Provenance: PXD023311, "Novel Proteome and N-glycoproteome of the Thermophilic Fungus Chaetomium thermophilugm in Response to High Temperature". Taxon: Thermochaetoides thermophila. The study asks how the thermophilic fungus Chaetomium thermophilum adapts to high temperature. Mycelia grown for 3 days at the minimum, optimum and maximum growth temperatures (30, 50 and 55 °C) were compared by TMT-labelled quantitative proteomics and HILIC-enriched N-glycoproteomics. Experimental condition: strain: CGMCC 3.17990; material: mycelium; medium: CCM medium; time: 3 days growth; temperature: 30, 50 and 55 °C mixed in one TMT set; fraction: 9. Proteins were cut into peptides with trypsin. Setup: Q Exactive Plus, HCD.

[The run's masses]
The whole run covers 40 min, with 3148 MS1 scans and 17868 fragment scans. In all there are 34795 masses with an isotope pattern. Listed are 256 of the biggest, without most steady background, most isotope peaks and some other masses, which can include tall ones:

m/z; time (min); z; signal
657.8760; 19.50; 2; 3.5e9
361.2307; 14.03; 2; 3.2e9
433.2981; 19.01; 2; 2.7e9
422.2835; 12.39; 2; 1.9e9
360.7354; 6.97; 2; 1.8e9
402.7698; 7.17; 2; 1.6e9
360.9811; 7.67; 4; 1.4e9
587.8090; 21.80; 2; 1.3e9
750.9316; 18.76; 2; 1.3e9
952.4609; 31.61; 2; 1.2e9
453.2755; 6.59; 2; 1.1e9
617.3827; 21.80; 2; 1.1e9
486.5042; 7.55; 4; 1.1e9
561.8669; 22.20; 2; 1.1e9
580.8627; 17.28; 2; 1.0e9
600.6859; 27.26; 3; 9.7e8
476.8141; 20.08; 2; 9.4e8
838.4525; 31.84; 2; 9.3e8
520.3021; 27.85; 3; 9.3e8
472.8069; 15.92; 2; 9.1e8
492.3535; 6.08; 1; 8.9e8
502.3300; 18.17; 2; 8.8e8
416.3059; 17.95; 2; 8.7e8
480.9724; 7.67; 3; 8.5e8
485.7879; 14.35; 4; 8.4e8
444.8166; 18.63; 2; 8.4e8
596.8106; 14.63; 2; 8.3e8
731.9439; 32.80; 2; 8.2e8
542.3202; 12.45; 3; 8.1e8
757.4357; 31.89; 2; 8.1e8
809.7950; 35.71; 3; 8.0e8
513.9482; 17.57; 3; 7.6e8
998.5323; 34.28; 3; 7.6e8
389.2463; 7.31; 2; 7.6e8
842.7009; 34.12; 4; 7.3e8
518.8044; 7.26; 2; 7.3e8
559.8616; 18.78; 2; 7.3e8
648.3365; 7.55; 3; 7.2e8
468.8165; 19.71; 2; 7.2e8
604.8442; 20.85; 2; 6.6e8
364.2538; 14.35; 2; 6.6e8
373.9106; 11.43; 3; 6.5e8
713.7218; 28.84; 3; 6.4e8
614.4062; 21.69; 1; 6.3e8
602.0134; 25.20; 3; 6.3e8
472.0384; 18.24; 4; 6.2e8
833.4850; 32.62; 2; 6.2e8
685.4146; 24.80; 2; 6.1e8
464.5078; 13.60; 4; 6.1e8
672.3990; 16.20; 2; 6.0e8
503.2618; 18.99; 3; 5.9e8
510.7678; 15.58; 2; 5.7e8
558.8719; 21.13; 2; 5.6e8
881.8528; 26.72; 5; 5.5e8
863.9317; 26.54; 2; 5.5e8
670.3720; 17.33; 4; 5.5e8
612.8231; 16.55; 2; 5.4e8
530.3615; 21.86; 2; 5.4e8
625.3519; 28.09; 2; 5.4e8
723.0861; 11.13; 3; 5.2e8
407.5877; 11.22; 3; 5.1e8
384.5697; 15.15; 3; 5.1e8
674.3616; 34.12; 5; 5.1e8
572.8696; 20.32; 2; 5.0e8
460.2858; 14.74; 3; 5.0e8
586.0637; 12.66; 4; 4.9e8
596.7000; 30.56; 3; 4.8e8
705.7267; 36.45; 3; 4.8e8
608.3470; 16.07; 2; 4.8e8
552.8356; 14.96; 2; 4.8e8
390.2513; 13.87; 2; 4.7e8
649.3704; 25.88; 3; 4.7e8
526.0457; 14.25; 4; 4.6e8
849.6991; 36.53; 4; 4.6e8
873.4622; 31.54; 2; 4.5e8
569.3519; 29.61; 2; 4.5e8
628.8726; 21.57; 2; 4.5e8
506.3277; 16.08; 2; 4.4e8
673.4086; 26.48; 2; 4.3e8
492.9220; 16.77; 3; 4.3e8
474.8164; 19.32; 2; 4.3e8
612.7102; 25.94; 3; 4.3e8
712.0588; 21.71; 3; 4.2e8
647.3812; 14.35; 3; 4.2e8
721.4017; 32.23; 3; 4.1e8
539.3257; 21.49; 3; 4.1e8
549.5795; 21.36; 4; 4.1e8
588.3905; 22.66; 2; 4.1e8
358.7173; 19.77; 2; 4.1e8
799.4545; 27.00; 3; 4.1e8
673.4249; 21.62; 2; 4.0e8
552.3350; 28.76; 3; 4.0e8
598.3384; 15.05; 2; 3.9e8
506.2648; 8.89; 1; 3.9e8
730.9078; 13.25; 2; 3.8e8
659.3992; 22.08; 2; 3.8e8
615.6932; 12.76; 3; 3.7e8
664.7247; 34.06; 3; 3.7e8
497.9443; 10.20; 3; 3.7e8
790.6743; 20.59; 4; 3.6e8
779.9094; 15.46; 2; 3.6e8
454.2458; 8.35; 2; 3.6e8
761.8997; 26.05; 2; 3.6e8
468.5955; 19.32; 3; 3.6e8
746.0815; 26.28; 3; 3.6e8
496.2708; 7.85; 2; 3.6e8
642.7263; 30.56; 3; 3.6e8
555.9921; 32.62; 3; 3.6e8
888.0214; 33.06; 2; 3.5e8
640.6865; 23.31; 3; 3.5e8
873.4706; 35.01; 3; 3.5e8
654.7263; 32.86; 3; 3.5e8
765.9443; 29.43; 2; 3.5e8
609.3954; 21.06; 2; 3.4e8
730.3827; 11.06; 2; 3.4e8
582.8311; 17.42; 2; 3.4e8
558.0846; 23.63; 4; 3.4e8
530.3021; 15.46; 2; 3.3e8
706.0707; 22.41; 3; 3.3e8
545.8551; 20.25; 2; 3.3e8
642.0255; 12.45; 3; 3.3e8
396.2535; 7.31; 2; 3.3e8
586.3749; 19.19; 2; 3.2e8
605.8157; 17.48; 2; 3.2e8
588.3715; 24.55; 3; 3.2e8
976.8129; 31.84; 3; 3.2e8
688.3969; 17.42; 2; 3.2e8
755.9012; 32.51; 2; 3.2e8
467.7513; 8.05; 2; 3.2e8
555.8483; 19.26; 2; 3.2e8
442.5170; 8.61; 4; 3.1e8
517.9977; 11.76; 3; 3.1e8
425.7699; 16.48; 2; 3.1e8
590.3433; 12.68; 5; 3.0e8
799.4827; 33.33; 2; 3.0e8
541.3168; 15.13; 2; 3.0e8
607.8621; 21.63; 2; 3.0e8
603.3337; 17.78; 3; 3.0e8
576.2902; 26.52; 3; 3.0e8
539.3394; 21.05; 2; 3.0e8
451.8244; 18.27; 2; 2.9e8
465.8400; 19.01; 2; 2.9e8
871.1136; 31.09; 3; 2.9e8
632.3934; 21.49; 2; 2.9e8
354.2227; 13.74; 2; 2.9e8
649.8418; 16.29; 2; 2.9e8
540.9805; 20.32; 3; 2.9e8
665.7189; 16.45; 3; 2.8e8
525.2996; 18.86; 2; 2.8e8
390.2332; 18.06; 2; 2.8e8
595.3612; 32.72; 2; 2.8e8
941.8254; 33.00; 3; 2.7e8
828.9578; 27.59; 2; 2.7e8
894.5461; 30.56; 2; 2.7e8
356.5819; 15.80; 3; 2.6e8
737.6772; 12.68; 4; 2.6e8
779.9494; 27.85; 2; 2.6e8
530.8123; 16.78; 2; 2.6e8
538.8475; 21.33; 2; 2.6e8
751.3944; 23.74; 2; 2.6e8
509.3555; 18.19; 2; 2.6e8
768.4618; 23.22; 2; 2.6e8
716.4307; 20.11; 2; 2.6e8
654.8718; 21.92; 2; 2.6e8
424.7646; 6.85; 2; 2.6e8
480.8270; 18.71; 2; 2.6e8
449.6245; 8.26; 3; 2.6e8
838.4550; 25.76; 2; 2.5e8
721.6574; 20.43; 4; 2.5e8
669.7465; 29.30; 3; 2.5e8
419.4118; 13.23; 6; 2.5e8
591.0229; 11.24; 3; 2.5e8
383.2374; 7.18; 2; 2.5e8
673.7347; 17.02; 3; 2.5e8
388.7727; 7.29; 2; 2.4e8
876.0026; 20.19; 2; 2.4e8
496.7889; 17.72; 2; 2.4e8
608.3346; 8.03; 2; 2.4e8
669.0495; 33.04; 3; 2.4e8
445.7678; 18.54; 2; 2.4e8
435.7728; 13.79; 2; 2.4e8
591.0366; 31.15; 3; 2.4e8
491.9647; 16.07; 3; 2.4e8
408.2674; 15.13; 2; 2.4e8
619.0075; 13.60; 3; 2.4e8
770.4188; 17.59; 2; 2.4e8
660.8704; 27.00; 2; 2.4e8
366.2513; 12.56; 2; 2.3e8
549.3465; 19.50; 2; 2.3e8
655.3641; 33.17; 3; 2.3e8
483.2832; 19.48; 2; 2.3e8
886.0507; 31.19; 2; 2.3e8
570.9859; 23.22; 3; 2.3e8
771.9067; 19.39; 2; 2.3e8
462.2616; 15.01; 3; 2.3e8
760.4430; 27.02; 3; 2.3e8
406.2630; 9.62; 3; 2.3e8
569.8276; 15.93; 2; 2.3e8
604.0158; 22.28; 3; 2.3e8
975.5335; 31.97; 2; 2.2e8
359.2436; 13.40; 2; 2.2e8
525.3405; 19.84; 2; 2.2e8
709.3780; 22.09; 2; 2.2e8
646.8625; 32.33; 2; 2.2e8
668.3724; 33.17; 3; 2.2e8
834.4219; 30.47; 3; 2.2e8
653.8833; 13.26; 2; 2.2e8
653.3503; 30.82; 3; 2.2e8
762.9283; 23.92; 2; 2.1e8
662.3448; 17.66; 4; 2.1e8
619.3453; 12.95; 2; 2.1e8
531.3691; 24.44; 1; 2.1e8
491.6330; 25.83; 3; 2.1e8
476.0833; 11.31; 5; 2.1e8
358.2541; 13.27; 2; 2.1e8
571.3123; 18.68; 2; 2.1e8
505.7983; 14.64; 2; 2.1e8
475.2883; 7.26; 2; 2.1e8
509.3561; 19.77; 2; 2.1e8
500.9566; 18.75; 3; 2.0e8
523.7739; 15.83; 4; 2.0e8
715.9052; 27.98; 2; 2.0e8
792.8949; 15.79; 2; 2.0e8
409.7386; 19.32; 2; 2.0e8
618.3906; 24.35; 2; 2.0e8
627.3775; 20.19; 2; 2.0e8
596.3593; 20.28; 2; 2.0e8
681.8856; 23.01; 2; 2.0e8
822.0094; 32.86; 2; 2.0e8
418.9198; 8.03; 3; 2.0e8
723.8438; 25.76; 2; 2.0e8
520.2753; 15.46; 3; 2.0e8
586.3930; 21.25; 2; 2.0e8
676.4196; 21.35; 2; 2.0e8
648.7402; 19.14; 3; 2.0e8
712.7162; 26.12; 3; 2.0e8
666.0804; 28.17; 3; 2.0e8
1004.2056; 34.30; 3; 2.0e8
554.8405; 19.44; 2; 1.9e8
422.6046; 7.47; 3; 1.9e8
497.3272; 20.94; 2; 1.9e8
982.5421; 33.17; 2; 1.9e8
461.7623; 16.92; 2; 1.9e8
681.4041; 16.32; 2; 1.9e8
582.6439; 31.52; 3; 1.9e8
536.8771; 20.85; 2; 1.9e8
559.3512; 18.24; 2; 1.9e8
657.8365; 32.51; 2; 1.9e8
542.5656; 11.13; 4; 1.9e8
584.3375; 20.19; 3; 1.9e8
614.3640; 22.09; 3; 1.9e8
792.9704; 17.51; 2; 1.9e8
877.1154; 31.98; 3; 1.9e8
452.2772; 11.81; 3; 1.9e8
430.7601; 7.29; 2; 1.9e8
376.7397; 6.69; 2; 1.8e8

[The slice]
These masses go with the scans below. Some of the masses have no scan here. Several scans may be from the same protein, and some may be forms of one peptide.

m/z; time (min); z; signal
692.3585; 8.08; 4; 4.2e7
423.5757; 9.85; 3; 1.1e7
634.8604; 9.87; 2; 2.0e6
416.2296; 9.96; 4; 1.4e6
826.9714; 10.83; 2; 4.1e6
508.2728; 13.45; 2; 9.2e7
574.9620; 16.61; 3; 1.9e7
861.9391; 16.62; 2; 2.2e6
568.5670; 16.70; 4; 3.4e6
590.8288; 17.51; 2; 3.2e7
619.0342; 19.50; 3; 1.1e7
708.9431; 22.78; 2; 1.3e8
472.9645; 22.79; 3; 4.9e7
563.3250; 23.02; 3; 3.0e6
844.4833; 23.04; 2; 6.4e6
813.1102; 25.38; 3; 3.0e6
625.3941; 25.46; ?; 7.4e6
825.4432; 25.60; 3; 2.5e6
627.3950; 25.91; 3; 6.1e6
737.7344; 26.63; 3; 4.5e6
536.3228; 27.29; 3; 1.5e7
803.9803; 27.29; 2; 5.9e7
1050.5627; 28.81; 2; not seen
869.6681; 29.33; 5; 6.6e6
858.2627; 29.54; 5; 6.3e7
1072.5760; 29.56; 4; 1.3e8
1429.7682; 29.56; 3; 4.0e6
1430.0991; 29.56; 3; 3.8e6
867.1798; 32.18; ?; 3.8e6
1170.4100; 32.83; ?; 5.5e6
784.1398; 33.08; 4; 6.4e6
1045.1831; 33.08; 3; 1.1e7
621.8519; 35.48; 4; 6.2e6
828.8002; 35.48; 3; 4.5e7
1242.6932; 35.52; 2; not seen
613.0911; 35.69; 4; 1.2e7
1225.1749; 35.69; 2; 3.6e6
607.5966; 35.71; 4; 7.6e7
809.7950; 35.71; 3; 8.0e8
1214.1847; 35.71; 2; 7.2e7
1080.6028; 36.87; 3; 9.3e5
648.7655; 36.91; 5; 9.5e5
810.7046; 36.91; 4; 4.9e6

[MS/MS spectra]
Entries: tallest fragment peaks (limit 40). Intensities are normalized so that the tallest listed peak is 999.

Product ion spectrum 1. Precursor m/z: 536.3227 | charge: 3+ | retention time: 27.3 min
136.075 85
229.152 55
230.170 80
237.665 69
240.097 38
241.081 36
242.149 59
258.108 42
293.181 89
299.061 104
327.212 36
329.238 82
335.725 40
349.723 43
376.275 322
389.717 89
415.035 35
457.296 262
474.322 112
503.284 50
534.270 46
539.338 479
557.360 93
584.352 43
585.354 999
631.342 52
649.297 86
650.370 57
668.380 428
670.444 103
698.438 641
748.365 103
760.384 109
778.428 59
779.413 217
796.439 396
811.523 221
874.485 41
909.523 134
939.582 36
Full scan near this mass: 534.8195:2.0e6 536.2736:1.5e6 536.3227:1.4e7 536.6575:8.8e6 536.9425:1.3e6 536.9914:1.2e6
Peptide matches:
- (tmt)-VQQILQEYK(tmt) - confident, 99%
Marked peaks:
585.354  b3
698.438  b4
539.338  y2
668.380  y3
796.439  y4
376.275  y1
457.296  b2
811.523  b5
779.413  y4-NH3
909.523  y5
670.444  a4
557.360  a3
389.717  y4-H2O^2
136.075  Imm-Y
329.238  b1
230.170  cleaved tag
242.149  int QI
778.428  y4-H2O
650.370  y3-H2O
258.108  int QE
240.097  int QE-H2O
939.582  b6

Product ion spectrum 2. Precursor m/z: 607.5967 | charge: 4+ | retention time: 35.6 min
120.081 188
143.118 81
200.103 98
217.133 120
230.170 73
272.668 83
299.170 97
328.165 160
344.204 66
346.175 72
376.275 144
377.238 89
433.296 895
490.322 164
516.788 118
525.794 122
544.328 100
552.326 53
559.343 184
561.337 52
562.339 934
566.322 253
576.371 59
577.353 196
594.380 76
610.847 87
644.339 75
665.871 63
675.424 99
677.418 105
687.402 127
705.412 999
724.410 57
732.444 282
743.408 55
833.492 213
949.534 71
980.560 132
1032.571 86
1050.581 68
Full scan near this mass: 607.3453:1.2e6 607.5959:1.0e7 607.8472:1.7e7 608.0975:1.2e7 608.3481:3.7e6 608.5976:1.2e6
Peptide matches:
- (tmt)-FLSQPFTVAQVFTGIEGK(tmt) - confident, 99%
Marked peaks:
705.412  b4
562.339  y3
433.296  y2
732.444  y5
833.492  y6
577.353  b3
120.081  Imm-F
559.343  b3-H2O
490.322  b2
328.165  int PFT-H2O
376.275  y1
980.560  y7
687.402  b4-H2O
677.418  a4
544.328  y3-H2O
675.424  y4
200.103  int AQ
299.170  int VAQ
377.238  b1
1032.571  b7-H2O
272.668  y3-H2O^2
644.339  int PFTVAQ
230.170  cleaved tag
346.175  int PFT
949.534  b6
1050.581  b7

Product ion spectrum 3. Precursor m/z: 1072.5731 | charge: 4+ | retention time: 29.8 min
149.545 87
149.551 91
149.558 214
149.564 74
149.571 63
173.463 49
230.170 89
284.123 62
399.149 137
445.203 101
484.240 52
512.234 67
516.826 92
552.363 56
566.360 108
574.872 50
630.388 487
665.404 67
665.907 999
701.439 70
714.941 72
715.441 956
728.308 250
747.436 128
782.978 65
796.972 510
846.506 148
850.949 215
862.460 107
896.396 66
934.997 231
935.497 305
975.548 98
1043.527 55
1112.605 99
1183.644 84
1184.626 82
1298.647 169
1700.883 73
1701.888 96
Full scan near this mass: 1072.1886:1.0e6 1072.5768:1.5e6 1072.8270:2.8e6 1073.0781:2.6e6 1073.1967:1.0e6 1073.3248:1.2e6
Peptide matches:
- (tmt)-K(tmt)GSITSVQAVYVPADDLTDPAPATTFAHLDATTVLSR - probable, 90%
Marked peaks:
665.907  b9^2
715.441  b10^2
796.972  b11^2
630.388  b8^2
935.497  y18^2 isotope
934.997  y18^2
850.949  y16^2
1298.647  y25^2
846.506  b12^2
399.149  int PADD
747.436  y7
566.360  b7^2
862.460  y8
1112.605  y10
975.548  y9
1701.888  y16 isotope
516.826  b6^2
230.170  cleaved tag
1183.644  y11
1700.883  y16
512.234  int PADDL
284.123  int PAD

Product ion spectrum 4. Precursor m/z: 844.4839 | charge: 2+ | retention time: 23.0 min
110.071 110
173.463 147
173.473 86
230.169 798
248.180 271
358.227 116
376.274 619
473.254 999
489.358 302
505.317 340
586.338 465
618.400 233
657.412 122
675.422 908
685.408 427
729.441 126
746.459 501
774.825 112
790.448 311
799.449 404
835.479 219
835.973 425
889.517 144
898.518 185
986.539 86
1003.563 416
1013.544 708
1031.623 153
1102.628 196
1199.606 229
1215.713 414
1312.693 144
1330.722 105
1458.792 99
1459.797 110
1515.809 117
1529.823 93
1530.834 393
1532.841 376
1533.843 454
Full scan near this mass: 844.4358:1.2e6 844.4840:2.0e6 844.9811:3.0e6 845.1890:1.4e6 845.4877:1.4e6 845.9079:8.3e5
Peptide matches:
- (tmt)-GADLVNVDGELK(tmt) - confident, 99%
Marked peaks:
473.254  b3
675.422  y4
230.169  cleaved tag
1013.544  b8
376.274  y1
586.338  b4
685.408  b5
835.973  parent-NH3^2
1003.563  y7
1215.713  y9
799.449  b6
790.448  y5
489.358  y2
618.400  y3
1199.606  b10
835.479  parent-H2O^2
1102.628  y8
898.518  b7
1312.693  b11
889.517  y6
657.412  y4-H2O
358.227  b2
986.539  y7-NH3

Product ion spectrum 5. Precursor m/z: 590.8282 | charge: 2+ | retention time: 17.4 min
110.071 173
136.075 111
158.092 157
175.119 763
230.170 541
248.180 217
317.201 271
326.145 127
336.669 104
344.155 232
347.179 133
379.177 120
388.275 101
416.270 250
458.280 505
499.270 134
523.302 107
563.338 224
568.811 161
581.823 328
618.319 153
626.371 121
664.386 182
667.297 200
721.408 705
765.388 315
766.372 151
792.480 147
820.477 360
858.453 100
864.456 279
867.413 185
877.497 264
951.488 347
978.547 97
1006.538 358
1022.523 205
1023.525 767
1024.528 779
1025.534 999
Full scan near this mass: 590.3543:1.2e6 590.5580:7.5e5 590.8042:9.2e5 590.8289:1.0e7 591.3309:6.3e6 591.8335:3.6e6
Peptide matches:
- (tmt)-SVFTGVGER - confident, 99%
Marked peaks:
175.119  y1
721.408  b5
230.170  cleaved tag
820.477  b6
1006.538  b8
581.823  parent-H2O^2
765.388  y7
864.456  y8
317.201  b1
877.497  b7
416.270  b2
344.155  y3-NH3
563.338  b3
664.386  b4
158.092  y1-NH3
618.319  y6
792.480  a6
388.275  a2
978.547  a8

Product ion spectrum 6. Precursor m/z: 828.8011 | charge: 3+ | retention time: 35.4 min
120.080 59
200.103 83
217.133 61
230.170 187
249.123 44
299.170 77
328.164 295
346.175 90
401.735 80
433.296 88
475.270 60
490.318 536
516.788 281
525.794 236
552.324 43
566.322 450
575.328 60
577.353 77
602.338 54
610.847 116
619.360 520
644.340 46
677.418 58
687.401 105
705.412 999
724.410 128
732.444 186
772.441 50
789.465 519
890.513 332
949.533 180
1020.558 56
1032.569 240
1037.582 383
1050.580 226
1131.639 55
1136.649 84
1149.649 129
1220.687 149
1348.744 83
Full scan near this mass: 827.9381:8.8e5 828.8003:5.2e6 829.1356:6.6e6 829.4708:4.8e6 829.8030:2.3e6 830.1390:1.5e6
Against scan 2, the neutral mass is about 57.02 Da heavier. Recurring here: that scan's b2, b3, b4, b6, b7 and y2. Moved by the same mass: scan 2's y3 to 619.360, y4 to 732.444, y5 to 789.465, y6 to 890.513, y7 to 1037.582.
Peptide matches:
- (tmt)-FLSQPFTVAQVFTGIE(cam)GK(tmt) - probable, 90%
Marked peaks:
705.412  b4
490.318  b2
619.360  y3
789.465  y5
1037.582  y7
890.513  y6
328.164  int PFT-H2O
1032.569  b7-H2O
1050.580  b7
230.170  cleaved tag
732.444  y4
949.533  b6
1220.687  b9
1149.649  b8
687.401  b4-H2O
346.175  int PFT
433.296  y2
1136.649  y8
1348.744  b10
200.103  int AQ
299.170  int VAQ
577.353  b3
120.080  Imm-F
677.418  a4
1020.558  y7-NH3
1131.639  b8-H2O
602.338  y3-NH3
772.441  y5-NH3
644.340  int PFTVAQ
249.123  int FT

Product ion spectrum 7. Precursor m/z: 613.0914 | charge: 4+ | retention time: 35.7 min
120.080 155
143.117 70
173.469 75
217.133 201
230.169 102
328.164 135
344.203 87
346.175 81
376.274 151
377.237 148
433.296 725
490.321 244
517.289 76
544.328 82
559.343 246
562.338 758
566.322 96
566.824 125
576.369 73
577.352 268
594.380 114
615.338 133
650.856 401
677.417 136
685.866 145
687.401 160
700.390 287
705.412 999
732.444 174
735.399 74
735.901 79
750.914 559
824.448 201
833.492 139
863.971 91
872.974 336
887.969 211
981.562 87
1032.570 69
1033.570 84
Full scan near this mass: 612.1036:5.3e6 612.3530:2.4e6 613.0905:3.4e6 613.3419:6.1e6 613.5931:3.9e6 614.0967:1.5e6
Peptide matches: unknown

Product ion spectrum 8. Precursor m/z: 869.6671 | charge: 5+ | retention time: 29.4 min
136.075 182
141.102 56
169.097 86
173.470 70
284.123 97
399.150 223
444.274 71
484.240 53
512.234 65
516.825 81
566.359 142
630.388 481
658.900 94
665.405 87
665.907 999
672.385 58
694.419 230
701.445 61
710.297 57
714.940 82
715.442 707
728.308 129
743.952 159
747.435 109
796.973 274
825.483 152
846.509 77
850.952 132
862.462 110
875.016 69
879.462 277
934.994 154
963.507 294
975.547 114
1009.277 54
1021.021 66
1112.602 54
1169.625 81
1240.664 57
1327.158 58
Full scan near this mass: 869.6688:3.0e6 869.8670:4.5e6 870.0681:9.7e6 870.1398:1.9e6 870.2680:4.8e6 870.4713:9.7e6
Peptide matches:
- (tmt)-K(tmt)GSITSVQAVYVPADDLTDPAPATTFAH(cam)LDATTVLSR - unlikely, 35%
- none of these - likely, 65%
Marked peaks:
665.907  b9^2
715.442  b10^2
630.388  b8^2
963.507  y18^2
879.462  y16^2
796.973  b11^2
399.150  int PADD
136.075  Imm-Y
566.359  b7^2
975.547  y9
862.462  y8
747.435  y7
284.123  int PAD
169.097  int PA
1169.625  y10
516.825  b6^2
846.509  b12^2
1021.021  y19^2
512.234  int PADDL
1327.158  y25^2
1240.664  y11
141.102  int PA-CO

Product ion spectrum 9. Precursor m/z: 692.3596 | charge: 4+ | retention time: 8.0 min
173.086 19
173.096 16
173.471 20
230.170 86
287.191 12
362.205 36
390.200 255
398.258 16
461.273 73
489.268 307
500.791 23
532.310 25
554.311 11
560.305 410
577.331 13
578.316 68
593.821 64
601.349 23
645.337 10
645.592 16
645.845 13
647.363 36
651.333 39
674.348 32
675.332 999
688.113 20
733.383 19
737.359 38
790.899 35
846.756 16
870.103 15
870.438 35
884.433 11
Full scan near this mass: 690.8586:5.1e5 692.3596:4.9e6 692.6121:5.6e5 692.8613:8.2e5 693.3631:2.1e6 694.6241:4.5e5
Peptide matches: unknown

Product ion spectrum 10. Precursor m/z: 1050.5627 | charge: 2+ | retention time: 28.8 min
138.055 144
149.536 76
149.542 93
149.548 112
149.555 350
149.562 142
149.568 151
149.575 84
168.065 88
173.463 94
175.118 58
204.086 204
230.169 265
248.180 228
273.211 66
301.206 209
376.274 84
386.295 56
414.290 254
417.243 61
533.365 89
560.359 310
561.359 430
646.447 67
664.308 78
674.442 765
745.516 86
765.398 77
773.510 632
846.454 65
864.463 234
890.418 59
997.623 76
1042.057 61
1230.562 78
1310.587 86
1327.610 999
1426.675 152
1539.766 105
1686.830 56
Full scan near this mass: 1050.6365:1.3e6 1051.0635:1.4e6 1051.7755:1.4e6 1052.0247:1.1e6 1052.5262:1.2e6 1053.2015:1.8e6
Peptide matches:
- (tmt)-ALFLVPPNESQEELER - confident, 99%
Marked peaks:
1327.610  y11
674.442  b4
773.510  b5
561.359  b3
230.169  cleaved tag
414.290  b2
301.206  b1
1426.675  y12
1539.766  y13
533.365  a3
1310.587  y11-NH3
745.516  a5
1230.562  y10
664.308  y11^2
646.447  a4
273.211  a1
417.243  y3
890.418  y7
175.118  y1
386.295  a2
1686.830  y14

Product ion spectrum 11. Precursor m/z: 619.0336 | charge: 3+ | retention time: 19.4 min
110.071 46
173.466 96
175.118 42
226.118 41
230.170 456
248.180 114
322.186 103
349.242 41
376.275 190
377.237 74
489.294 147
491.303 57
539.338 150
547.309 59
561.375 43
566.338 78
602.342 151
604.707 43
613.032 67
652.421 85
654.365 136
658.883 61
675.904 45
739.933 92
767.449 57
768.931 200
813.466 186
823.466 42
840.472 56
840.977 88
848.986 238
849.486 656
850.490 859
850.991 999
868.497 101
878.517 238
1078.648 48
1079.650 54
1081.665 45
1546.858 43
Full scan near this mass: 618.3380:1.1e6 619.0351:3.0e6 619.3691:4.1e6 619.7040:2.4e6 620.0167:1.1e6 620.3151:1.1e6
Peptide matches:
- (tmt)-FQDK(tmt)PEIYK(tmt) - confident, 99%
Marked peaks:
230.170  cleaved tag
878.517  y5
376.275  y1
602.342  b6^2
539.338  y2
489.294  b4^2
739.933  y8^2
652.421  y3
377.237  b1
613.032  parent-H2O^3
658.883  b7^2
675.904  y7^2
349.242  a1

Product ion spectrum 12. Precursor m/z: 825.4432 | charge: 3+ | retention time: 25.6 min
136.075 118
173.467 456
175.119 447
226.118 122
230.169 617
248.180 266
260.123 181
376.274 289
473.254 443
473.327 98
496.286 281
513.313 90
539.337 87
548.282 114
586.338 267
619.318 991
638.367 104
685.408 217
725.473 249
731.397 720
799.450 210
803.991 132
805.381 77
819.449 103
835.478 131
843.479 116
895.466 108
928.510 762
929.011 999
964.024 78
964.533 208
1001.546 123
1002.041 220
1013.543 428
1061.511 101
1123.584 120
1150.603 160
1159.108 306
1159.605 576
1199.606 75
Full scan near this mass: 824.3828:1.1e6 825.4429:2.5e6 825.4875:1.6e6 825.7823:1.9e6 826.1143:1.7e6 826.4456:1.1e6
Against scan 4, this peptide measures about 786.35 Da heavier. Recurring here: scan 4's b3, b4, b5, b6, b8 and b10.
Peptide matches:
- (tmt)-GADLVNVDGELK(tmt)ADAPFER - confident, 99%
Marked peaks:
929.011  b14^2 isotope
619.318  y5
928.510  b14^2
731.397  y11^2
230.169  cleaved tag
175.119  y1
473.254  b3
1013.543  b8
586.338  b4
1002.041  y16^2 isotope
685.408  b5
799.450  b6
1150.603  b18^2
835.478  b12^2
1001.546  y16^2
226.118  y3^2
548.282  y4
895.466  y14^2
638.367  y9^2
819.449  parent-H2O^3
964.024  b15^2
805.381  y7
1199.606  b10

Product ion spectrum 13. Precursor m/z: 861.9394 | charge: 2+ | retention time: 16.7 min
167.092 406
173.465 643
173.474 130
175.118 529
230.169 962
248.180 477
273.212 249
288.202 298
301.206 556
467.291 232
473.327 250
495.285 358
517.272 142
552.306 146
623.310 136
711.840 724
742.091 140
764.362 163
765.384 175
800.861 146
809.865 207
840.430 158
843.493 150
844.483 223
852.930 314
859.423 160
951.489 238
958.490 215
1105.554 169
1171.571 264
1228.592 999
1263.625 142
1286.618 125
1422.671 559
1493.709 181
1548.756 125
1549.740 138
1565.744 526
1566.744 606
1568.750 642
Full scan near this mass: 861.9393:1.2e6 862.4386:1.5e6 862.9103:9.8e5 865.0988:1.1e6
Relative to scan 5, the neutral mass is about 542.22 Da heavier. The peaks in common include scan 5's y1 and y7. Shifted by that mass: that scan's b1 to 859.423 (b6 here), b2 to 958.490 (b7 here), b3 to 1105.554 (b8 here), b5 to 1263.625 (b10 here), b8 to 1548.756 (b13 here).
Peptide matches:
- (tmt)-AH(cam)GGYSVFTGVGER - likely, 75%
- none of these - unlikely, 25%
Marked peaks:
1228.592  y12
230.169  cleaved tag
711.840  y13^2
1422.671  y13
301.206  b1
175.118  y1
495.285  b2
852.930  parent-H2O^2
1171.571  y11
273.212  a1
951.489  y9
467.291  a2
958.490  b7
765.384  y7
1105.554  b8
859.423  b6
552.306  b3
517.272  y5
1263.625  b10
623.310  b10-H2O^2
1548.756  b13

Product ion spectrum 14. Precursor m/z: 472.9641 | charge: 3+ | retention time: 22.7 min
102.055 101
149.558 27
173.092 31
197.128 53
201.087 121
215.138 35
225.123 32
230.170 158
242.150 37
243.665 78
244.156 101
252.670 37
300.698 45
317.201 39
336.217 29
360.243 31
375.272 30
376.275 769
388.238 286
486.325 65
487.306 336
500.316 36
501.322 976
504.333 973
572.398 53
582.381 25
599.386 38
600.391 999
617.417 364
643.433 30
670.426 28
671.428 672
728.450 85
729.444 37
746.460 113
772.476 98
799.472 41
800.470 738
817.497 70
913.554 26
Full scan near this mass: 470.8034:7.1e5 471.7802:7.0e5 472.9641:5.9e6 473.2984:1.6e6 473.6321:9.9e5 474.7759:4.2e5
Peptide matches:
- (tmt)-SAIVAELQK(tmt) - confident, 99%
Marked peaks:
600.391  b4
501.322  b3
504.333  y2
376.275  y1
800.470  b6
671.428  b5
617.417  y3
487.306  y2-NH3
388.238  b2
230.170  cleaved tag
201.087  int AE
746.460  y4
102.055  Imm-E
244.156  y2-NH3^2
772.476  a6
728.450  y4-H2O
817.497  y5
486.325  y2-H2O
572.398  a4
300.698  y3-NH3^2
317.201  b1
252.670  y2^2
242.150  int LQ
173.092  int AE-CO
360.243  a2
643.433  a5
913.554  b7
582.381  b4-H2O

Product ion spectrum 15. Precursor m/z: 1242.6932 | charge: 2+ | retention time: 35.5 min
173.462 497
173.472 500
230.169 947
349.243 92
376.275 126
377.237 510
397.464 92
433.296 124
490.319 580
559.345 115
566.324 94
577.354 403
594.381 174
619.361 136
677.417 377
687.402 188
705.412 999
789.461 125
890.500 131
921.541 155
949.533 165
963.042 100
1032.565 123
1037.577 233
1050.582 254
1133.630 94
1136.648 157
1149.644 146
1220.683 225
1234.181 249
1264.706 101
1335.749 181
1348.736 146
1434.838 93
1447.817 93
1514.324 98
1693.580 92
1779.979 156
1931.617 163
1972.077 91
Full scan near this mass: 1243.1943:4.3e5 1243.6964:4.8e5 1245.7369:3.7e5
Same neutral mass as scan 6, at another charge and at about the same time. Recurring here: scan 6's b9, b10, y2, y3, y5, y6, y7 and y8.
Peptide matches:
- (tmt)-FLSQPFTVAQVFTGIE(cam)GK(tmt) - probable, 90%
Marked peaks:
705.412  b4
230.169  cleaved tag
490.319  b2
377.237  b1
577.354  b3
677.417  a4
1050.582  b7
1234.181  parent-NH3^2
1037.577  y7
1220.683  b9
687.402  b4-H2O
1335.749  y10
949.533  b6
1136.648  y8
1779.979  y14
921.541  a6
1348.736  b10
1149.644  b8
619.361  y3
890.500  y6
376.275  y1
789.461  y5
433.296  y2
1032.565  b7-H2O
559.345  b3-H2O
1264.706  y9
1447.817  b11
349.243  a1

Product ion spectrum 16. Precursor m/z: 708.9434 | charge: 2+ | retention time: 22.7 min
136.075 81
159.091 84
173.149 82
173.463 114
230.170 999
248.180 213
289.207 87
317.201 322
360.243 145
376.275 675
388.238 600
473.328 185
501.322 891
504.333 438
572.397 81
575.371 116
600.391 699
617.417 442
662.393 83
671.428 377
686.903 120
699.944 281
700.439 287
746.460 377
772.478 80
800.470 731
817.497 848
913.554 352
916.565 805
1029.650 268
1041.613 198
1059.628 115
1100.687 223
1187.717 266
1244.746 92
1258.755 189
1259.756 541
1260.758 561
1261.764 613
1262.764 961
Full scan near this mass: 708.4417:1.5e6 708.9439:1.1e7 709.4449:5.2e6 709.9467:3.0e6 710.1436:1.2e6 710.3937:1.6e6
Same neutral mass as scan 14, at another charge and at about the same time. The peaks in common include scan 14's b5, b6, b7, y1, y2, y3, y4 and y5.
Peptide matches:
- (tmt)-SAIVAELQK(tmt) - confident, 99%
Marked peaks:
230.170  cleaved tag
501.322  b3
817.497  y5
916.565  y6
800.470  b6
600.391  b4
376.275  y1
388.238  b2
617.417  y3
504.333  y2
671.428  b5
746.460  y4
913.554  b7
317.201  b1
700.439  parent-H2O^2 isotope
699.944  parent-H2O^2
1029.650  y7
1100.687  y8
1041.613  b8
473.328  a3
360.243  a2
289.207  a1
572.397  a4
772.478  a6

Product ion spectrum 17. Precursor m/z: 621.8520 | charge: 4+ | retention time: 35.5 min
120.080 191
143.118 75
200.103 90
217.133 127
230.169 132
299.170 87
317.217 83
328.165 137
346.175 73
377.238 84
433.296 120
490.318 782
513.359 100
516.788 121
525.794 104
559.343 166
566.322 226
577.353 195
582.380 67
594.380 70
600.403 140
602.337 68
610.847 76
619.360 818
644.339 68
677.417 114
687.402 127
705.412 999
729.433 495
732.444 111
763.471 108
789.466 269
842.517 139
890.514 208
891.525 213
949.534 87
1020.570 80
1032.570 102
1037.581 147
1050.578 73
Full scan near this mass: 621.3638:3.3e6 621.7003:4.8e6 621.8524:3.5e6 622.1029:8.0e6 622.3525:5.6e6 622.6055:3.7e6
Same neutral mass as scan 6, in a different charge state and at about the same time. The peaks in common include that scan's b6, b7, y2, y3, y4, y5, y6 and y7.
Peptide matches:
- (tmt)-FLSQPFTVAQVFTGIE(cam)GK(tmt) - probable, 90%
Marked peaks:
705.412  b4
619.360  y3
490.318  b2
789.466  y5
891.525  y6 isotope
890.514  y6
577.353  b3
120.080  Imm-F
559.343  b3-H2O
1037.581  y7
328.165  int PFT-H2O
230.169  cleaved tag
687.402  b4-H2O
433.296  y2
677.417  a4
732.444  y4
1032.570  b7-H2O
200.103  int AQ
949.534  b6
299.170  int VAQ
377.238  b1
346.175  int PFT
1050.578  b7
644.339  int PFTVAQ
602.337  y3-NH3

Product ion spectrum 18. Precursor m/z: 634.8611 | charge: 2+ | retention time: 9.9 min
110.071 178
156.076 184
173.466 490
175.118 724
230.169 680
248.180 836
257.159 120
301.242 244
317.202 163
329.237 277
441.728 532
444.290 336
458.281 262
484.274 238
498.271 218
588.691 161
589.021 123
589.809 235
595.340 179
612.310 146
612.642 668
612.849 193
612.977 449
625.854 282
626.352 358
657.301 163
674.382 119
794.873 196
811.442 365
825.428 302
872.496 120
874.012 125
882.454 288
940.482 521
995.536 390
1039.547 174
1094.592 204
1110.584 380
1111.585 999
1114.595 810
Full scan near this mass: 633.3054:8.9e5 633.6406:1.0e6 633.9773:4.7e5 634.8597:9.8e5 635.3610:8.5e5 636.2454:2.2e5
Peptide matches:
- (tmt)-VEHTEGIVR - confident, 99%
Marked peaks:
175.118  y1
230.169  cleaved tag
441.728  b6^2
940.482  y8
995.536  b7
811.442  y7
626.352  parent-NH3^2
444.290  y4
825.428  b5
882.454  b6
625.854  parent-H2O^2
329.237  b1
458.281  b2
301.242  a1
498.271  b7^2
1094.592  b8
595.340  b3
110.071  Imm-H
257.159  y2-NH3
674.382  y6

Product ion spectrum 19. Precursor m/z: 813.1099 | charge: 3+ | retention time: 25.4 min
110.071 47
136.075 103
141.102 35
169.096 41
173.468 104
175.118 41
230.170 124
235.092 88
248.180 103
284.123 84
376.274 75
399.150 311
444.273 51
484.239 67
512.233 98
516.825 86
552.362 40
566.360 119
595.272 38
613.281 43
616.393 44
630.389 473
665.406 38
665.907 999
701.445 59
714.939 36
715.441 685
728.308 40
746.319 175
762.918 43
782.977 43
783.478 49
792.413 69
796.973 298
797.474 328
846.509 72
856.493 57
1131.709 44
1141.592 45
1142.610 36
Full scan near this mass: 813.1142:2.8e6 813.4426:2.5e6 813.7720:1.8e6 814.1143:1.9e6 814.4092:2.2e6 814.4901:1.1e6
Against scan 3, this peptide measures about 1849.96 Da lighter. Recurring here: that scan's b6^2, b7^2, b8^2, b9^2, b10^2, b11^2 and b12^2.
Peptide matches:
- (tmt)-K(tmt)GSITSVQAVYVPADDLTD - probable, 90%
Marked peaks:
665.907  b9^2
715.441  b10^2
630.389  b8^2
797.474  b11^2 isotope
399.150  int PADD
796.973  b11^2
746.319  y7
230.170  cleaved tag
566.360  b7^2
136.075  Imm-Y
512.233  int PADDL
235.092  y2
516.825  b6^2
284.123  int PAD
846.509  b12^2
1131.709  b7
613.281  int PADDLT
169.096  int PA
728.308  y7-H2O
141.102  int PA-CO

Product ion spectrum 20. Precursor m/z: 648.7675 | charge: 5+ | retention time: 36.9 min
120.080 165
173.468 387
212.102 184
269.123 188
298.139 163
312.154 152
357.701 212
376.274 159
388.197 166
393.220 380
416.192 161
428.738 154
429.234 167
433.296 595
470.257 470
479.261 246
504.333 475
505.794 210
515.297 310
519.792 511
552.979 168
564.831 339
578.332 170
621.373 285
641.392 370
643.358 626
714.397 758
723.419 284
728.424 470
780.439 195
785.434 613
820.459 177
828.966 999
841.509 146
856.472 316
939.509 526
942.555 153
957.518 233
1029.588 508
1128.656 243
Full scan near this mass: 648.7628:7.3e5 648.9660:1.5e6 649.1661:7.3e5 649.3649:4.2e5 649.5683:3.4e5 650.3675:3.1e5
Peptide matches:
- (tmt)-NIADAAATVVDTLVPNGFLVSTLSHAGK(tmt) - confident, 99%
Marked peaks:
828.966  y14^2
714.397  b5
643.358  b4
785.434  b6
433.296  y2
939.509  b8-H2O
1029.588  y8
504.333  y3
728.424  y5
641.392  y4
564.831  y9^2
856.472  b7
515.297  y8^2
621.373  y10^2
723.419  y12^2
1128.656  y9
957.518  b8
780.439  y13^2
269.123  int PNG
212.102  int PN
820.459  y14-NH3^2
552.979  y14^3
429.234  int VDTL
120.080  Imm-F
416.192  int PNGF
376.274  y1
942.555  y7
841.509  y6

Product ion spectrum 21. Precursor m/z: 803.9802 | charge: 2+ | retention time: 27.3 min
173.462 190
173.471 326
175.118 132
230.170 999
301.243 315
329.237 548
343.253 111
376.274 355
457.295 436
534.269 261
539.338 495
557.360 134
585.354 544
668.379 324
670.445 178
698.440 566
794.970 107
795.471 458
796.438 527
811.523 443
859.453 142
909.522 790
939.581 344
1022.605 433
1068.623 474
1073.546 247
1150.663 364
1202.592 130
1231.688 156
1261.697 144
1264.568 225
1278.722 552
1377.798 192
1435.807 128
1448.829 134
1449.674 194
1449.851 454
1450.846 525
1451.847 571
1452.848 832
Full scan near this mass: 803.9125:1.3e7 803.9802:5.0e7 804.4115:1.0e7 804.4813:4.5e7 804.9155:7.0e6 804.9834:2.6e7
The same neutral mass as scan 1, at another charge and at about the same time. Shared peaks include scan 1's b4, b5, b6, y1, y2, y3, y4 and y5.
Peptide matches:
- (tmt)-VQQILQEYK(tmt) - confident, 99%
Marked peaks:
230.170  cleaved tag
909.522  y5
698.440  b4
1278.722  y8
329.237  b1
585.354  b3
796.438  y4
539.338  y2
1068.623  b7
795.471  parent-NH3^2
811.523  b5
457.295  b2
1022.605  y6
1150.663  y7
376.274  y1
939.581  b6
668.379  y3
301.243  a1
670.445  a4
1231.688  b8
1261.697  y8-NH3
557.360  a3
794.970  parent-H2O^2

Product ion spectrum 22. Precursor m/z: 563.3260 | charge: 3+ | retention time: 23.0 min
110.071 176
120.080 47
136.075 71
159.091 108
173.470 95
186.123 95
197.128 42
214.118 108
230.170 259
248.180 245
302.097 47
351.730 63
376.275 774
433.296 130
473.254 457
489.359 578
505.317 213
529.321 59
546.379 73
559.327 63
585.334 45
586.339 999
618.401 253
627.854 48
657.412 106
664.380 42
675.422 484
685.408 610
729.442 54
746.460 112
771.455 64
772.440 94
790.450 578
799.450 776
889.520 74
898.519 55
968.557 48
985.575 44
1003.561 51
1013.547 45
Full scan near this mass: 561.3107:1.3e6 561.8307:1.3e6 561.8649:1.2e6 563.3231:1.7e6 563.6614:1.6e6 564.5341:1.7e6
Same neutral mass as scan 4, at another charge and at about the same time. Recurring here: scan 4's b8, y1, y2, y3, y4, y5, y6 and y7.
Peptide matches:
- (tmt)-GADLVNVDGELK(tmt) - confident, 99%
Marked peaks:
586.339  b4
799.450  b6
376.275  y1
685.408  b5
790.450  y5
489.359  y2
675.422  y4
473.254  b3
230.170  cleaved tag
618.401  y3
214.118  int VN
657.412  y4-H2O
186.123  int VN-CO
772.440  y5-H2O
889.520  y6
771.455  a6
898.519  b7
1003.561  y7
302.097  int DGE
1013.547  b8

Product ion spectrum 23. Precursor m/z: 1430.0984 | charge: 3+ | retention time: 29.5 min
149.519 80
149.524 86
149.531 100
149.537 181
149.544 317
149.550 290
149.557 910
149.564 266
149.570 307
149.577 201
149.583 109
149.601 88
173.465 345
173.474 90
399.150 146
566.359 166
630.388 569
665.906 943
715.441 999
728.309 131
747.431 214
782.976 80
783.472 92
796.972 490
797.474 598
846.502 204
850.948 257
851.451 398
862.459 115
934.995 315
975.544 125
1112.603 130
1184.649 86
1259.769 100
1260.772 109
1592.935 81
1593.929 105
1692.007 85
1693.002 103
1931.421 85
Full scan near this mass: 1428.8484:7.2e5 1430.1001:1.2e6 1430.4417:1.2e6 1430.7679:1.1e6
Peptide matches:
- (tmt)-K(tmt)GSITSVQAVYVPADDLTDPAPATTFAHLDATTVLSR picked at isotope +1 - probable, 90%
Marked peaks:
715.441  b10^2
665.906  b9^2
797.474  b11^2 isotope
630.388  b8^2
796.972  b11^2
851.451  y16^2 isotope
934.995  y18^2
850.948  y16^2
747.431  y7
846.502  b12^2
566.359  b7^2
399.150  int PADD
1112.603  y10
975.544  y9
862.459  y8
1260.772  b8 isotope
1593.929  b11 isotope
1693.002  b12 isotope
1259.769  b8
1692.007  b12
1592.935  b11

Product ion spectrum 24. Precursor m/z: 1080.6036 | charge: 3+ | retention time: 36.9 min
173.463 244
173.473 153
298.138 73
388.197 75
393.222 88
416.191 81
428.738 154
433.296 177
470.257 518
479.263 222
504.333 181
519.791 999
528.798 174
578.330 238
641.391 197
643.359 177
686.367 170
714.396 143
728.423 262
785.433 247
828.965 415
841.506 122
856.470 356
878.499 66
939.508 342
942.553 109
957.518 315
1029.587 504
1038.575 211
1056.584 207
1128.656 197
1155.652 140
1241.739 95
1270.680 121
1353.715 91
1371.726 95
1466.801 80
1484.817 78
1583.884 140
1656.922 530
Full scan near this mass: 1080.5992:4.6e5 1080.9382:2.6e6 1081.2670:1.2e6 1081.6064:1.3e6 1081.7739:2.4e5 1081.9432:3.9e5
Same neutral mass as scan 20, in a different charge state and at about the same time. The peaks in common include scan 20's y3, y4, y5, y6, y7, y8, y9 and y14^2.
Peptide matches:
- (tmt)-NIADAAATVVDTLVPNGFLVSTLSHAGK(tmt) - confident, 99%
Marked peaks:
1656.922  y14
1029.587  y8
828.965  y14^2
856.470  b7
939.508  b8-H2O
957.518  b8
728.423  y5
785.433  b6
1038.575  b9-H2O
1056.584  b9
1128.656  y9
641.391  y4
504.333  y3
643.359  b4
433.296  y2
714.396  b5
1155.652  b10
1583.884  b14
841.506  y6
1270.680  b11
942.553  y7
1241.739  y10
1371.726  b12
1353.715  b12-H2O
416.191  int PNGF
1466.801  b13-H2O
1484.817  b13
878.499  y15^2

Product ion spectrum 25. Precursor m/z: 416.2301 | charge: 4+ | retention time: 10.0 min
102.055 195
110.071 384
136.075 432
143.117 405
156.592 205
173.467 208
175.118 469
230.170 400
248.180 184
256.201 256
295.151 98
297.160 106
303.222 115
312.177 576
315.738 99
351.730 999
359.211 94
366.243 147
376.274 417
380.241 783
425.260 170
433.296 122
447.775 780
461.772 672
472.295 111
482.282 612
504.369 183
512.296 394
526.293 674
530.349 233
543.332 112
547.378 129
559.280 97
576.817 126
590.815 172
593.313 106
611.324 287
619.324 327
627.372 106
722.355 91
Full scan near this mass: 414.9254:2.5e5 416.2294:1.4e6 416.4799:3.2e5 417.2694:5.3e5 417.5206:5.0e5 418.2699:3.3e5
Peptide matches:
- (tmt)-K(tmt)N(deam)GYEEGLHR - confident, 99%
Marked peaks:
351.730  b2^2
380.241  b3^2
526.293  b5^2
461.772  b4^2
482.282  y4
312.177  y2
175.118  y1
136.075  Imm-Y
230.170  cleaved tag
110.071  Imm-H
619.324  b7^2
611.324  y5
156.592  y2^2
102.055  Imm-E
590.815  b6^2
425.260  y3
297.160  y5-H2O^2
593.313  y5-H2O
295.151  y2-NH3
722.355  y6-H2O

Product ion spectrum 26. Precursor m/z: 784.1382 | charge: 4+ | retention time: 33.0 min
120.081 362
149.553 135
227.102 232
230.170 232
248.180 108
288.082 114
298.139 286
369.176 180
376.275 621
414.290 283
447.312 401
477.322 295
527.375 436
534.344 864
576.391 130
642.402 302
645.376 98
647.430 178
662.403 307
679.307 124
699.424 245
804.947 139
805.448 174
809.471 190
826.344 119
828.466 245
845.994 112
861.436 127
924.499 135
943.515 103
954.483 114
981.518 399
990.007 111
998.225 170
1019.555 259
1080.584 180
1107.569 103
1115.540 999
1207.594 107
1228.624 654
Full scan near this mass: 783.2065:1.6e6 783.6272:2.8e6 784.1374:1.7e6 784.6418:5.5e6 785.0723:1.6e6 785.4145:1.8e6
Peptide matches:
- (tmt)-AILN(deam)GEGDDLPEAAFYM(ox)VGDFQSAK(tmt) - confident, 98%
Marked peaks:
1115.540  b9
534.344  y3
1228.624  b10
376.275  y1
527.375  b3
447.312  y2
981.518  y7
120.081  Imm-F
662.403  y4
642.402  b4
298.139  int PEA
414.290  b2
828.466  b6
699.424  b5
227.102  int PE
230.170  cleaved tag
809.471  y5
1080.584  y8
369.176  int PEAA
924.499  y6
679.307  int PEAAFY
288.082  int GDD
645.376  y4-NH3

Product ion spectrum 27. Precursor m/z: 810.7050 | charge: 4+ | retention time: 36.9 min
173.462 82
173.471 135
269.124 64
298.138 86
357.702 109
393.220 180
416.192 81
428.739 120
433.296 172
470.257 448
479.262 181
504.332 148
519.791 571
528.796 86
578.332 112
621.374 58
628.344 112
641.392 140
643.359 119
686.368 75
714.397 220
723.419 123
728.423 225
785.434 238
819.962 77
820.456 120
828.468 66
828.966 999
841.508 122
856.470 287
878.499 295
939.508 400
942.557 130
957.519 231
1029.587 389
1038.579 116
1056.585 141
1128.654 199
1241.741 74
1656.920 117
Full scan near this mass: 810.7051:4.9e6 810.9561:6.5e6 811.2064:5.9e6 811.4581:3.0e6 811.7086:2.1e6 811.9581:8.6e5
The same neutral mass as scan 24, at another charge and at about the same time. The peaks in common include that scan's y6, y7, y8, y9, y10, y14, y14^2 and y15^2.
Peptide matches:
- (tmt)-NIADAAATVVDTLVPNGFLVSTLSHAGK(tmt) - confident, 99%
Marked peaks:
828.966  y14^2
939.508  b8-H2O
1029.587  y8
878.499  y15^2
856.470  b7
785.434  b6
957.519  b8
728.423  y5
714.397  b5
1128.654  y9
433.296  y2
504.332  y3
1056.585  b9
641.392  y4
942.557  y7
723.419  y12^2
841.508  y6
820.456  y14-NH3^2
643.359  b4
1656.920  y14
1038.579  b9-H2O
628.344  int PNGFLV
416.192  int PNGF
819.962  y14-H2O^2
1241.741  y10
269.124  int PNG
621.374  y10^2

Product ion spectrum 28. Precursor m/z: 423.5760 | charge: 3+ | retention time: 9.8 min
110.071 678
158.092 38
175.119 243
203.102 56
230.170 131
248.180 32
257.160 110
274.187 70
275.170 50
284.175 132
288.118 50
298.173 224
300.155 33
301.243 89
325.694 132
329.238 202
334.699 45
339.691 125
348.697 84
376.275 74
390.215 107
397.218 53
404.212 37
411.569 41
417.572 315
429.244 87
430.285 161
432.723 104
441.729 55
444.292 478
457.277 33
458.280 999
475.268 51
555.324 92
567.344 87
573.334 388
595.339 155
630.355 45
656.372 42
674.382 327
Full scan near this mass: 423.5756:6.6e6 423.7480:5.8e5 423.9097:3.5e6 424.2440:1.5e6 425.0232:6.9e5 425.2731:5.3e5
The same neutral mass as scan 18, in a different charge state and at about the same time. Recurring here: scan 18's b1, b2, b3, b6^2, y1, y4 and y6.
Peptide matches:
- (tmt)-VEHTEGIVR - confident, 99%
Marked peaks:
458.280  b2
110.071  Imm-H
444.292  y4
573.334  y5
674.382  y6
417.572  parent-H2O^3
175.119  y1
298.173  b3^2
329.238  b1
430.285  a2
595.339  b3
230.170  cleaved tag
339.691  b4-H2O^2
257.160  y2-NH3
432.723  b6-H2O^2
555.324  y5-H2O
301.243  a1
567.344  a3
348.697  b4^2
274.187  y2
441.729  b6^2
397.218  y7-H2O^2
288.118  int TEG
656.372  y6-H2O
158.092  y1-NH3
404.212  b5-H2O^2
300.155  int EGI

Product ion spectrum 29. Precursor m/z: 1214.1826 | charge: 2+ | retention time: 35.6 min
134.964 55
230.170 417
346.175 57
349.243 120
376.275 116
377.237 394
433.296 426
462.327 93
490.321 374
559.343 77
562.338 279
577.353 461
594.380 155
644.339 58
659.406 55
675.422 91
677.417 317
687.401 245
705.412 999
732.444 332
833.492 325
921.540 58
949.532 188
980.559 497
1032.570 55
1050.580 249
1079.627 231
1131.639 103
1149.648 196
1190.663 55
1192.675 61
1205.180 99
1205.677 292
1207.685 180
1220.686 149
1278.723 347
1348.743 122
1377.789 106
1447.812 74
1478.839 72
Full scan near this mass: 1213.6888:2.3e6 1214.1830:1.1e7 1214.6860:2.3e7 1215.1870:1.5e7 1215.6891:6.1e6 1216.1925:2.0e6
Same neutral mass as scan 2, at another charge and at about the same time. Recurring here: scan 2's b7, y1, y2, y3, y4, y5, y6 and y7.
Peptide matches:
- (tmt)-FLSQPFTVAQVFTGIEGK(tmt) - confident, 99%
Marked peaks:
705.412  b4
980.559  y7
577.353  b3
433.296  y2
230.170  cleaved tag
377.237  b1
490.321  b2
1278.723  y10
732.444  y5
833.492  y6
677.417  a4
1205.677  parent-NH3^2
562.338  y3
1050.580  b7
687.401  b4-H2O
1079.627  y8
1149.648  b8
949.532  b6
1207.685  y9
1220.686  b9
1348.743  b10
349.243  a1
376.275  y1
1377.789  y11
1131.639  b8-H2O
1205.180  parent-H2O^2
462.327  a2
675.422  y4
559.343  b3-H2O
1447.812  b11
1478.839  y12
644.339  int PFTVAQ
921.540  a6
346.175  int PFT
1190.663  y9-NH3
1032.570  b7-H2O

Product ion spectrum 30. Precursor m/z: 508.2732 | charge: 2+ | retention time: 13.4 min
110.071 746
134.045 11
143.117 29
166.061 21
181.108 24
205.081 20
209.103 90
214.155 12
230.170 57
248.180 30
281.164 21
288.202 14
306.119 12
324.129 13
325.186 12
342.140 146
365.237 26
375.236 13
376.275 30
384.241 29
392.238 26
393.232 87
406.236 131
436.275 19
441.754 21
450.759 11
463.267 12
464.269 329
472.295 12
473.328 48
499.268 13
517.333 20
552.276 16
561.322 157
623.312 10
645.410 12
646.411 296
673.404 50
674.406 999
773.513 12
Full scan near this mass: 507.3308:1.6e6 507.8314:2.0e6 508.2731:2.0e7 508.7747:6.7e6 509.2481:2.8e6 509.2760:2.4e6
Peptide matches:
- (tmt)-YAPIHAD - confident, 98%
Marked peaks:
674.406  b4
110.071  Imm-H
464.269  b2
646.411  a4
561.322  b3
342.140  y3
406.236  b5^2
209.103  int HA
393.232  b1
230.170  cleaved tag
365.237  a1
181.108  int HA-CO
441.754  b6^2
205.081  y2
436.275  a2
552.276  y5
499.268  parent-H2O^2
324.129  y3-H2O
134.045  y1
623.312  y6

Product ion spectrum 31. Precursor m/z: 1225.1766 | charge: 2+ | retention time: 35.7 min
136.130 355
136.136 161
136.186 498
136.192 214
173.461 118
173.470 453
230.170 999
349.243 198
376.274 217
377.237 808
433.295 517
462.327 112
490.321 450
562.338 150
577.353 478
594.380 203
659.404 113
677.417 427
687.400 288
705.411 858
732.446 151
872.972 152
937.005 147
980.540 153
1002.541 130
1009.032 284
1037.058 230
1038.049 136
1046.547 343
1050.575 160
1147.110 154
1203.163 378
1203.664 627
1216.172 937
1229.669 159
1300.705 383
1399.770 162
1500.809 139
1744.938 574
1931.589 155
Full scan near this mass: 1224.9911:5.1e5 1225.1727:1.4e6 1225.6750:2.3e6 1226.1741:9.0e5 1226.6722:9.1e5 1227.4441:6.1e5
Peptide matches: unknown

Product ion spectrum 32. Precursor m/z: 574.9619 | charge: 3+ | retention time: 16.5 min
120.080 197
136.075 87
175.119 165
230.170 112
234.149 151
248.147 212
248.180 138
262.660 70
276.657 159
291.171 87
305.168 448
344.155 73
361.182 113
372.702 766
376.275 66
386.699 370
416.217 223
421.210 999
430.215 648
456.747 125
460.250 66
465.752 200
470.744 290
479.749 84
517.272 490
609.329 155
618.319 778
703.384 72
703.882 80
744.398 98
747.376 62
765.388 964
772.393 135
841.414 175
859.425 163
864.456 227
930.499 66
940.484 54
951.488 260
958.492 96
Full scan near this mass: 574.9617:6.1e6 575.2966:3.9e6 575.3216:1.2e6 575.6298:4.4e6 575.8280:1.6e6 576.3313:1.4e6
Against scan 5, this peptide measures about 542.22 Da heavier. The peaks in common include that scan's y1, y6, y7 and y8. Shifted by that mass: that scan's b1 to 859.425 (b6 here), b2 to 958.492 (b7 here).
Peptide matches:
- (tmt)-AH(cam)GGYSVFTGVGER - likely, 75%
- none of these - unlikely, 25%
Marked peaks:
421.210  b6-H2O^2
765.388  y7
618.319  y6
430.215  b6^2
517.272  y5
305.168  b4^2
386.699  b5^2
470.744  b7-H2O^2
951.488  y9
864.456  y8
248.147  b2^2
120.080  Imm-F
841.414  b6-H2O
175.119  y1
859.425  b6
276.657  b3^2
609.329  b4
772.393  b5
361.182  y3
230.170  cleaved tag
744.398  a5
958.492  b7
136.075  Imm-Y
479.749  b7^2
344.155  y3-NH3
460.250  y4
930.499  a7
747.376  y7-H2O
940.484  b7-H2O

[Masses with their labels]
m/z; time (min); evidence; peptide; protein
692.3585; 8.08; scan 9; no label; -
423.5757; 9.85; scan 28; (tmt)-VEHTEGIVR; Putative paired amphipathic helix protein (G0SBV5)
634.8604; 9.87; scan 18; (tmt)-VEHTEGIVR; Putative paired amphipathic helix protein (G0SBV5)
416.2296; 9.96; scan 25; (tmt)-K(tmt)N(deam)GYEEGLHR; Putative paired amphipathic helix protein (G0SBV5)
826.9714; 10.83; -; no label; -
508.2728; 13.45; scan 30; (tmt)-YAPIHAD; ATP synthase subunit beta (G0RYC9)
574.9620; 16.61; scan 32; (tmt)-AH(cam)GGYSVFTGVGER (uncertain); ATP synthase subunit beta (G0RYC9), if the peptide is right
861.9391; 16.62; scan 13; (tmt)-AH(cam)GGYSVFTGVGER (uncertain); ATP synthase subunit beta (G0RYC9), if the peptide is right
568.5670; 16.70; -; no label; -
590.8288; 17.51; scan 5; (tmt)-SVFTGVGER; ATP synthase subunit beta (G0RYC9)
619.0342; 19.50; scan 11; (tmt)-FQDK(tmt)PEIYK(tmt); Putative paired amphipathic helix protein (G0SBV5)
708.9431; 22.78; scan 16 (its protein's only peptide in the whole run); (tmt)-SAIVAELQK(tmt); ATP synthase subunit 5, mitochondrial (G0RY90) (rests on one peptide)
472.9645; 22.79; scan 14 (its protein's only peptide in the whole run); (tmt)-SAIVAELQK(tmt); ATP synthase subunit 5, mitochondrial (G0RY90) (rests on one peptide)
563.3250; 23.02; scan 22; (tmt)-GADLVNVDGELK(tmt); Putative paired amphipathic helix protein (G0SBV5)
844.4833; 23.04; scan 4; (tmt)-GADLVNVDGELK(tmt); Putative paired amphipathic helix protein (G0SBV5)
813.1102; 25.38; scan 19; (tmt)-K(tmt)GSITSVQAVYVPADDLTD; ATP synthase subunit beta (G0RYC9)
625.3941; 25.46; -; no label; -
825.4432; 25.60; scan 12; (tmt)-GADLVNVDGELK(tmt)ADAPFER; Putative paired amphipathic helix protein (G0SBV5)
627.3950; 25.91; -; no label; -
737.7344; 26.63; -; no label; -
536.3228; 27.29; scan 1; (tmt)-VQQILQEYK(tmt); ATP synthase subunit beta (G0RYC9)
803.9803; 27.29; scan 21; (tmt)-VQQILQEYK(tmt); ATP synthase subunit beta (G0RYC9)
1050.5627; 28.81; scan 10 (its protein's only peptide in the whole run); (tmt)-ALFLVPPNESQEELER; Trafficking protein particle complex subunit 11 domain-containing protein (G0SAM9) (rests on one peptide)
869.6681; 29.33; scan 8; (tmt)-K(tmt)GSITSVQAVYVPADDLTDPAPATTFAH(cam)LDATTVLSR (only a guess); ATP synthase subunit beta (G0RYC9), if the peptide is right
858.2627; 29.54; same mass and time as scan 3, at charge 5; (tmt)-K(tmt)GSITSVQAVYVPADDLTDPAPATTFAHLDATTVLSR; ATP synthase subunit beta (G0RYC9)
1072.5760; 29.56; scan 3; (tmt)-K(tmt)GSITSVQAVYVPADDLTDPAPATTFAHLDATTVLSR; ATP synthase subunit beta (G0RYC9)
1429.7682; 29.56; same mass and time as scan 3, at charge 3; (tmt)-K(tmt)GSITSVQAVYVPADDLTDPAPATTFAHLDATTVLSR; ATP synthase subunit beta (G0RYC9)
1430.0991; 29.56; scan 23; (tmt)-K(tmt)GSITSVQAVYVPADDLTDPAPATTFAHLDATTVLSR picked at isotope +1; ATP synthase subunit beta (G0RYC9)
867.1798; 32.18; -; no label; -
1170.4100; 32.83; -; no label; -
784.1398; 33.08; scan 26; (tmt)-AILN(deam)GEGDDLPEAAFYM(ox)VGDFQSAK(tmt); ATP synthase subunit beta (G0RYC9)
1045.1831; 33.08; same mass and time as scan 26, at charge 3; (tmt)-AILN(deam)GEGDDLPEAAFYM(ox)VGDFQSAK(tmt); ATP synthase subunit beta (G0RYC9)
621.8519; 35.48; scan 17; (tmt)-FLSQPFTVAQVFTGIE(cam)GK(tmt); ATP synthase subunit beta (G0RYC9)
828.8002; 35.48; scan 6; (tmt)-FLSQPFTVAQVFTGIE(cam)GK(tmt); ATP synthase subunit beta (G0RYC9)
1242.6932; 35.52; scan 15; (tmt)-FLSQPFTVAQVFTGIE(cam)GK(tmt); ATP synthase subunit beta (G0RYC9)
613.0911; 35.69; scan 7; no label; -
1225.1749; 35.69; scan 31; no label; -
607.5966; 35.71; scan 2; (tmt)-FLSQPFTVAQVFTGIEGK(tmt); ATP synthase subunit beta (G0RYC9)
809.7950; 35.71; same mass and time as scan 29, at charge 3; (tmt)-FLSQPFTVAQVFTGIEGK(tmt); ATP synthase subunit beta (G0RYC9)
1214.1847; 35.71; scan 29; (tmt)-FLSQPFTVAQVFTGIEGK(tmt); ATP synthase subunit beta (G0RYC9)
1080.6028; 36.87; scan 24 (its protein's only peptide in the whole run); (tmt)-NIADAAATVVDTLVPNGFLVSTLSHAGK(tmt); NmrA-like domain-containing protein (G0SFV9) (rests on one peptide)
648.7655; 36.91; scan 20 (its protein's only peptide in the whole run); (tmt)-NIADAAATVVDTLVPNGFLVSTLSHAGK(tmt); NmrA-like domain-containing protein (G0SFV9) (rests on one peptide)
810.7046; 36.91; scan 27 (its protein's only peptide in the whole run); (tmt)-NIADAAATVVDTLVPNGFLVSTLSHAGK(tmt); NmrA-like domain-containing protein (G0SFV9) (rests on one peptide)

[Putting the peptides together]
- Scans 1, 2, 3, 5, 6, 15, 17, 19, 21, 23, 26, 29 and 30: 7 peptides of ATP synthase subunit beta (CTHT_0006240, G0RYC9, Chaetomium thermophilum). These scans cover residues 156-162, 224-232, 343-379, 416-424, 455-472 and 485-509 of its 524 residues. Scans 8, 13 and 32 may belong here too.
- Scans 4, 11, 12, 18, 22, 25 and 28: 5 peptides of Putative paired amphipathic helix protein (CTHT_0054930, G0SBV5, Chaetomium thermophilum). These scans cover residues 685-693, 1002-1011, 1343-1361 and 1575-1583 of its 1974 residues.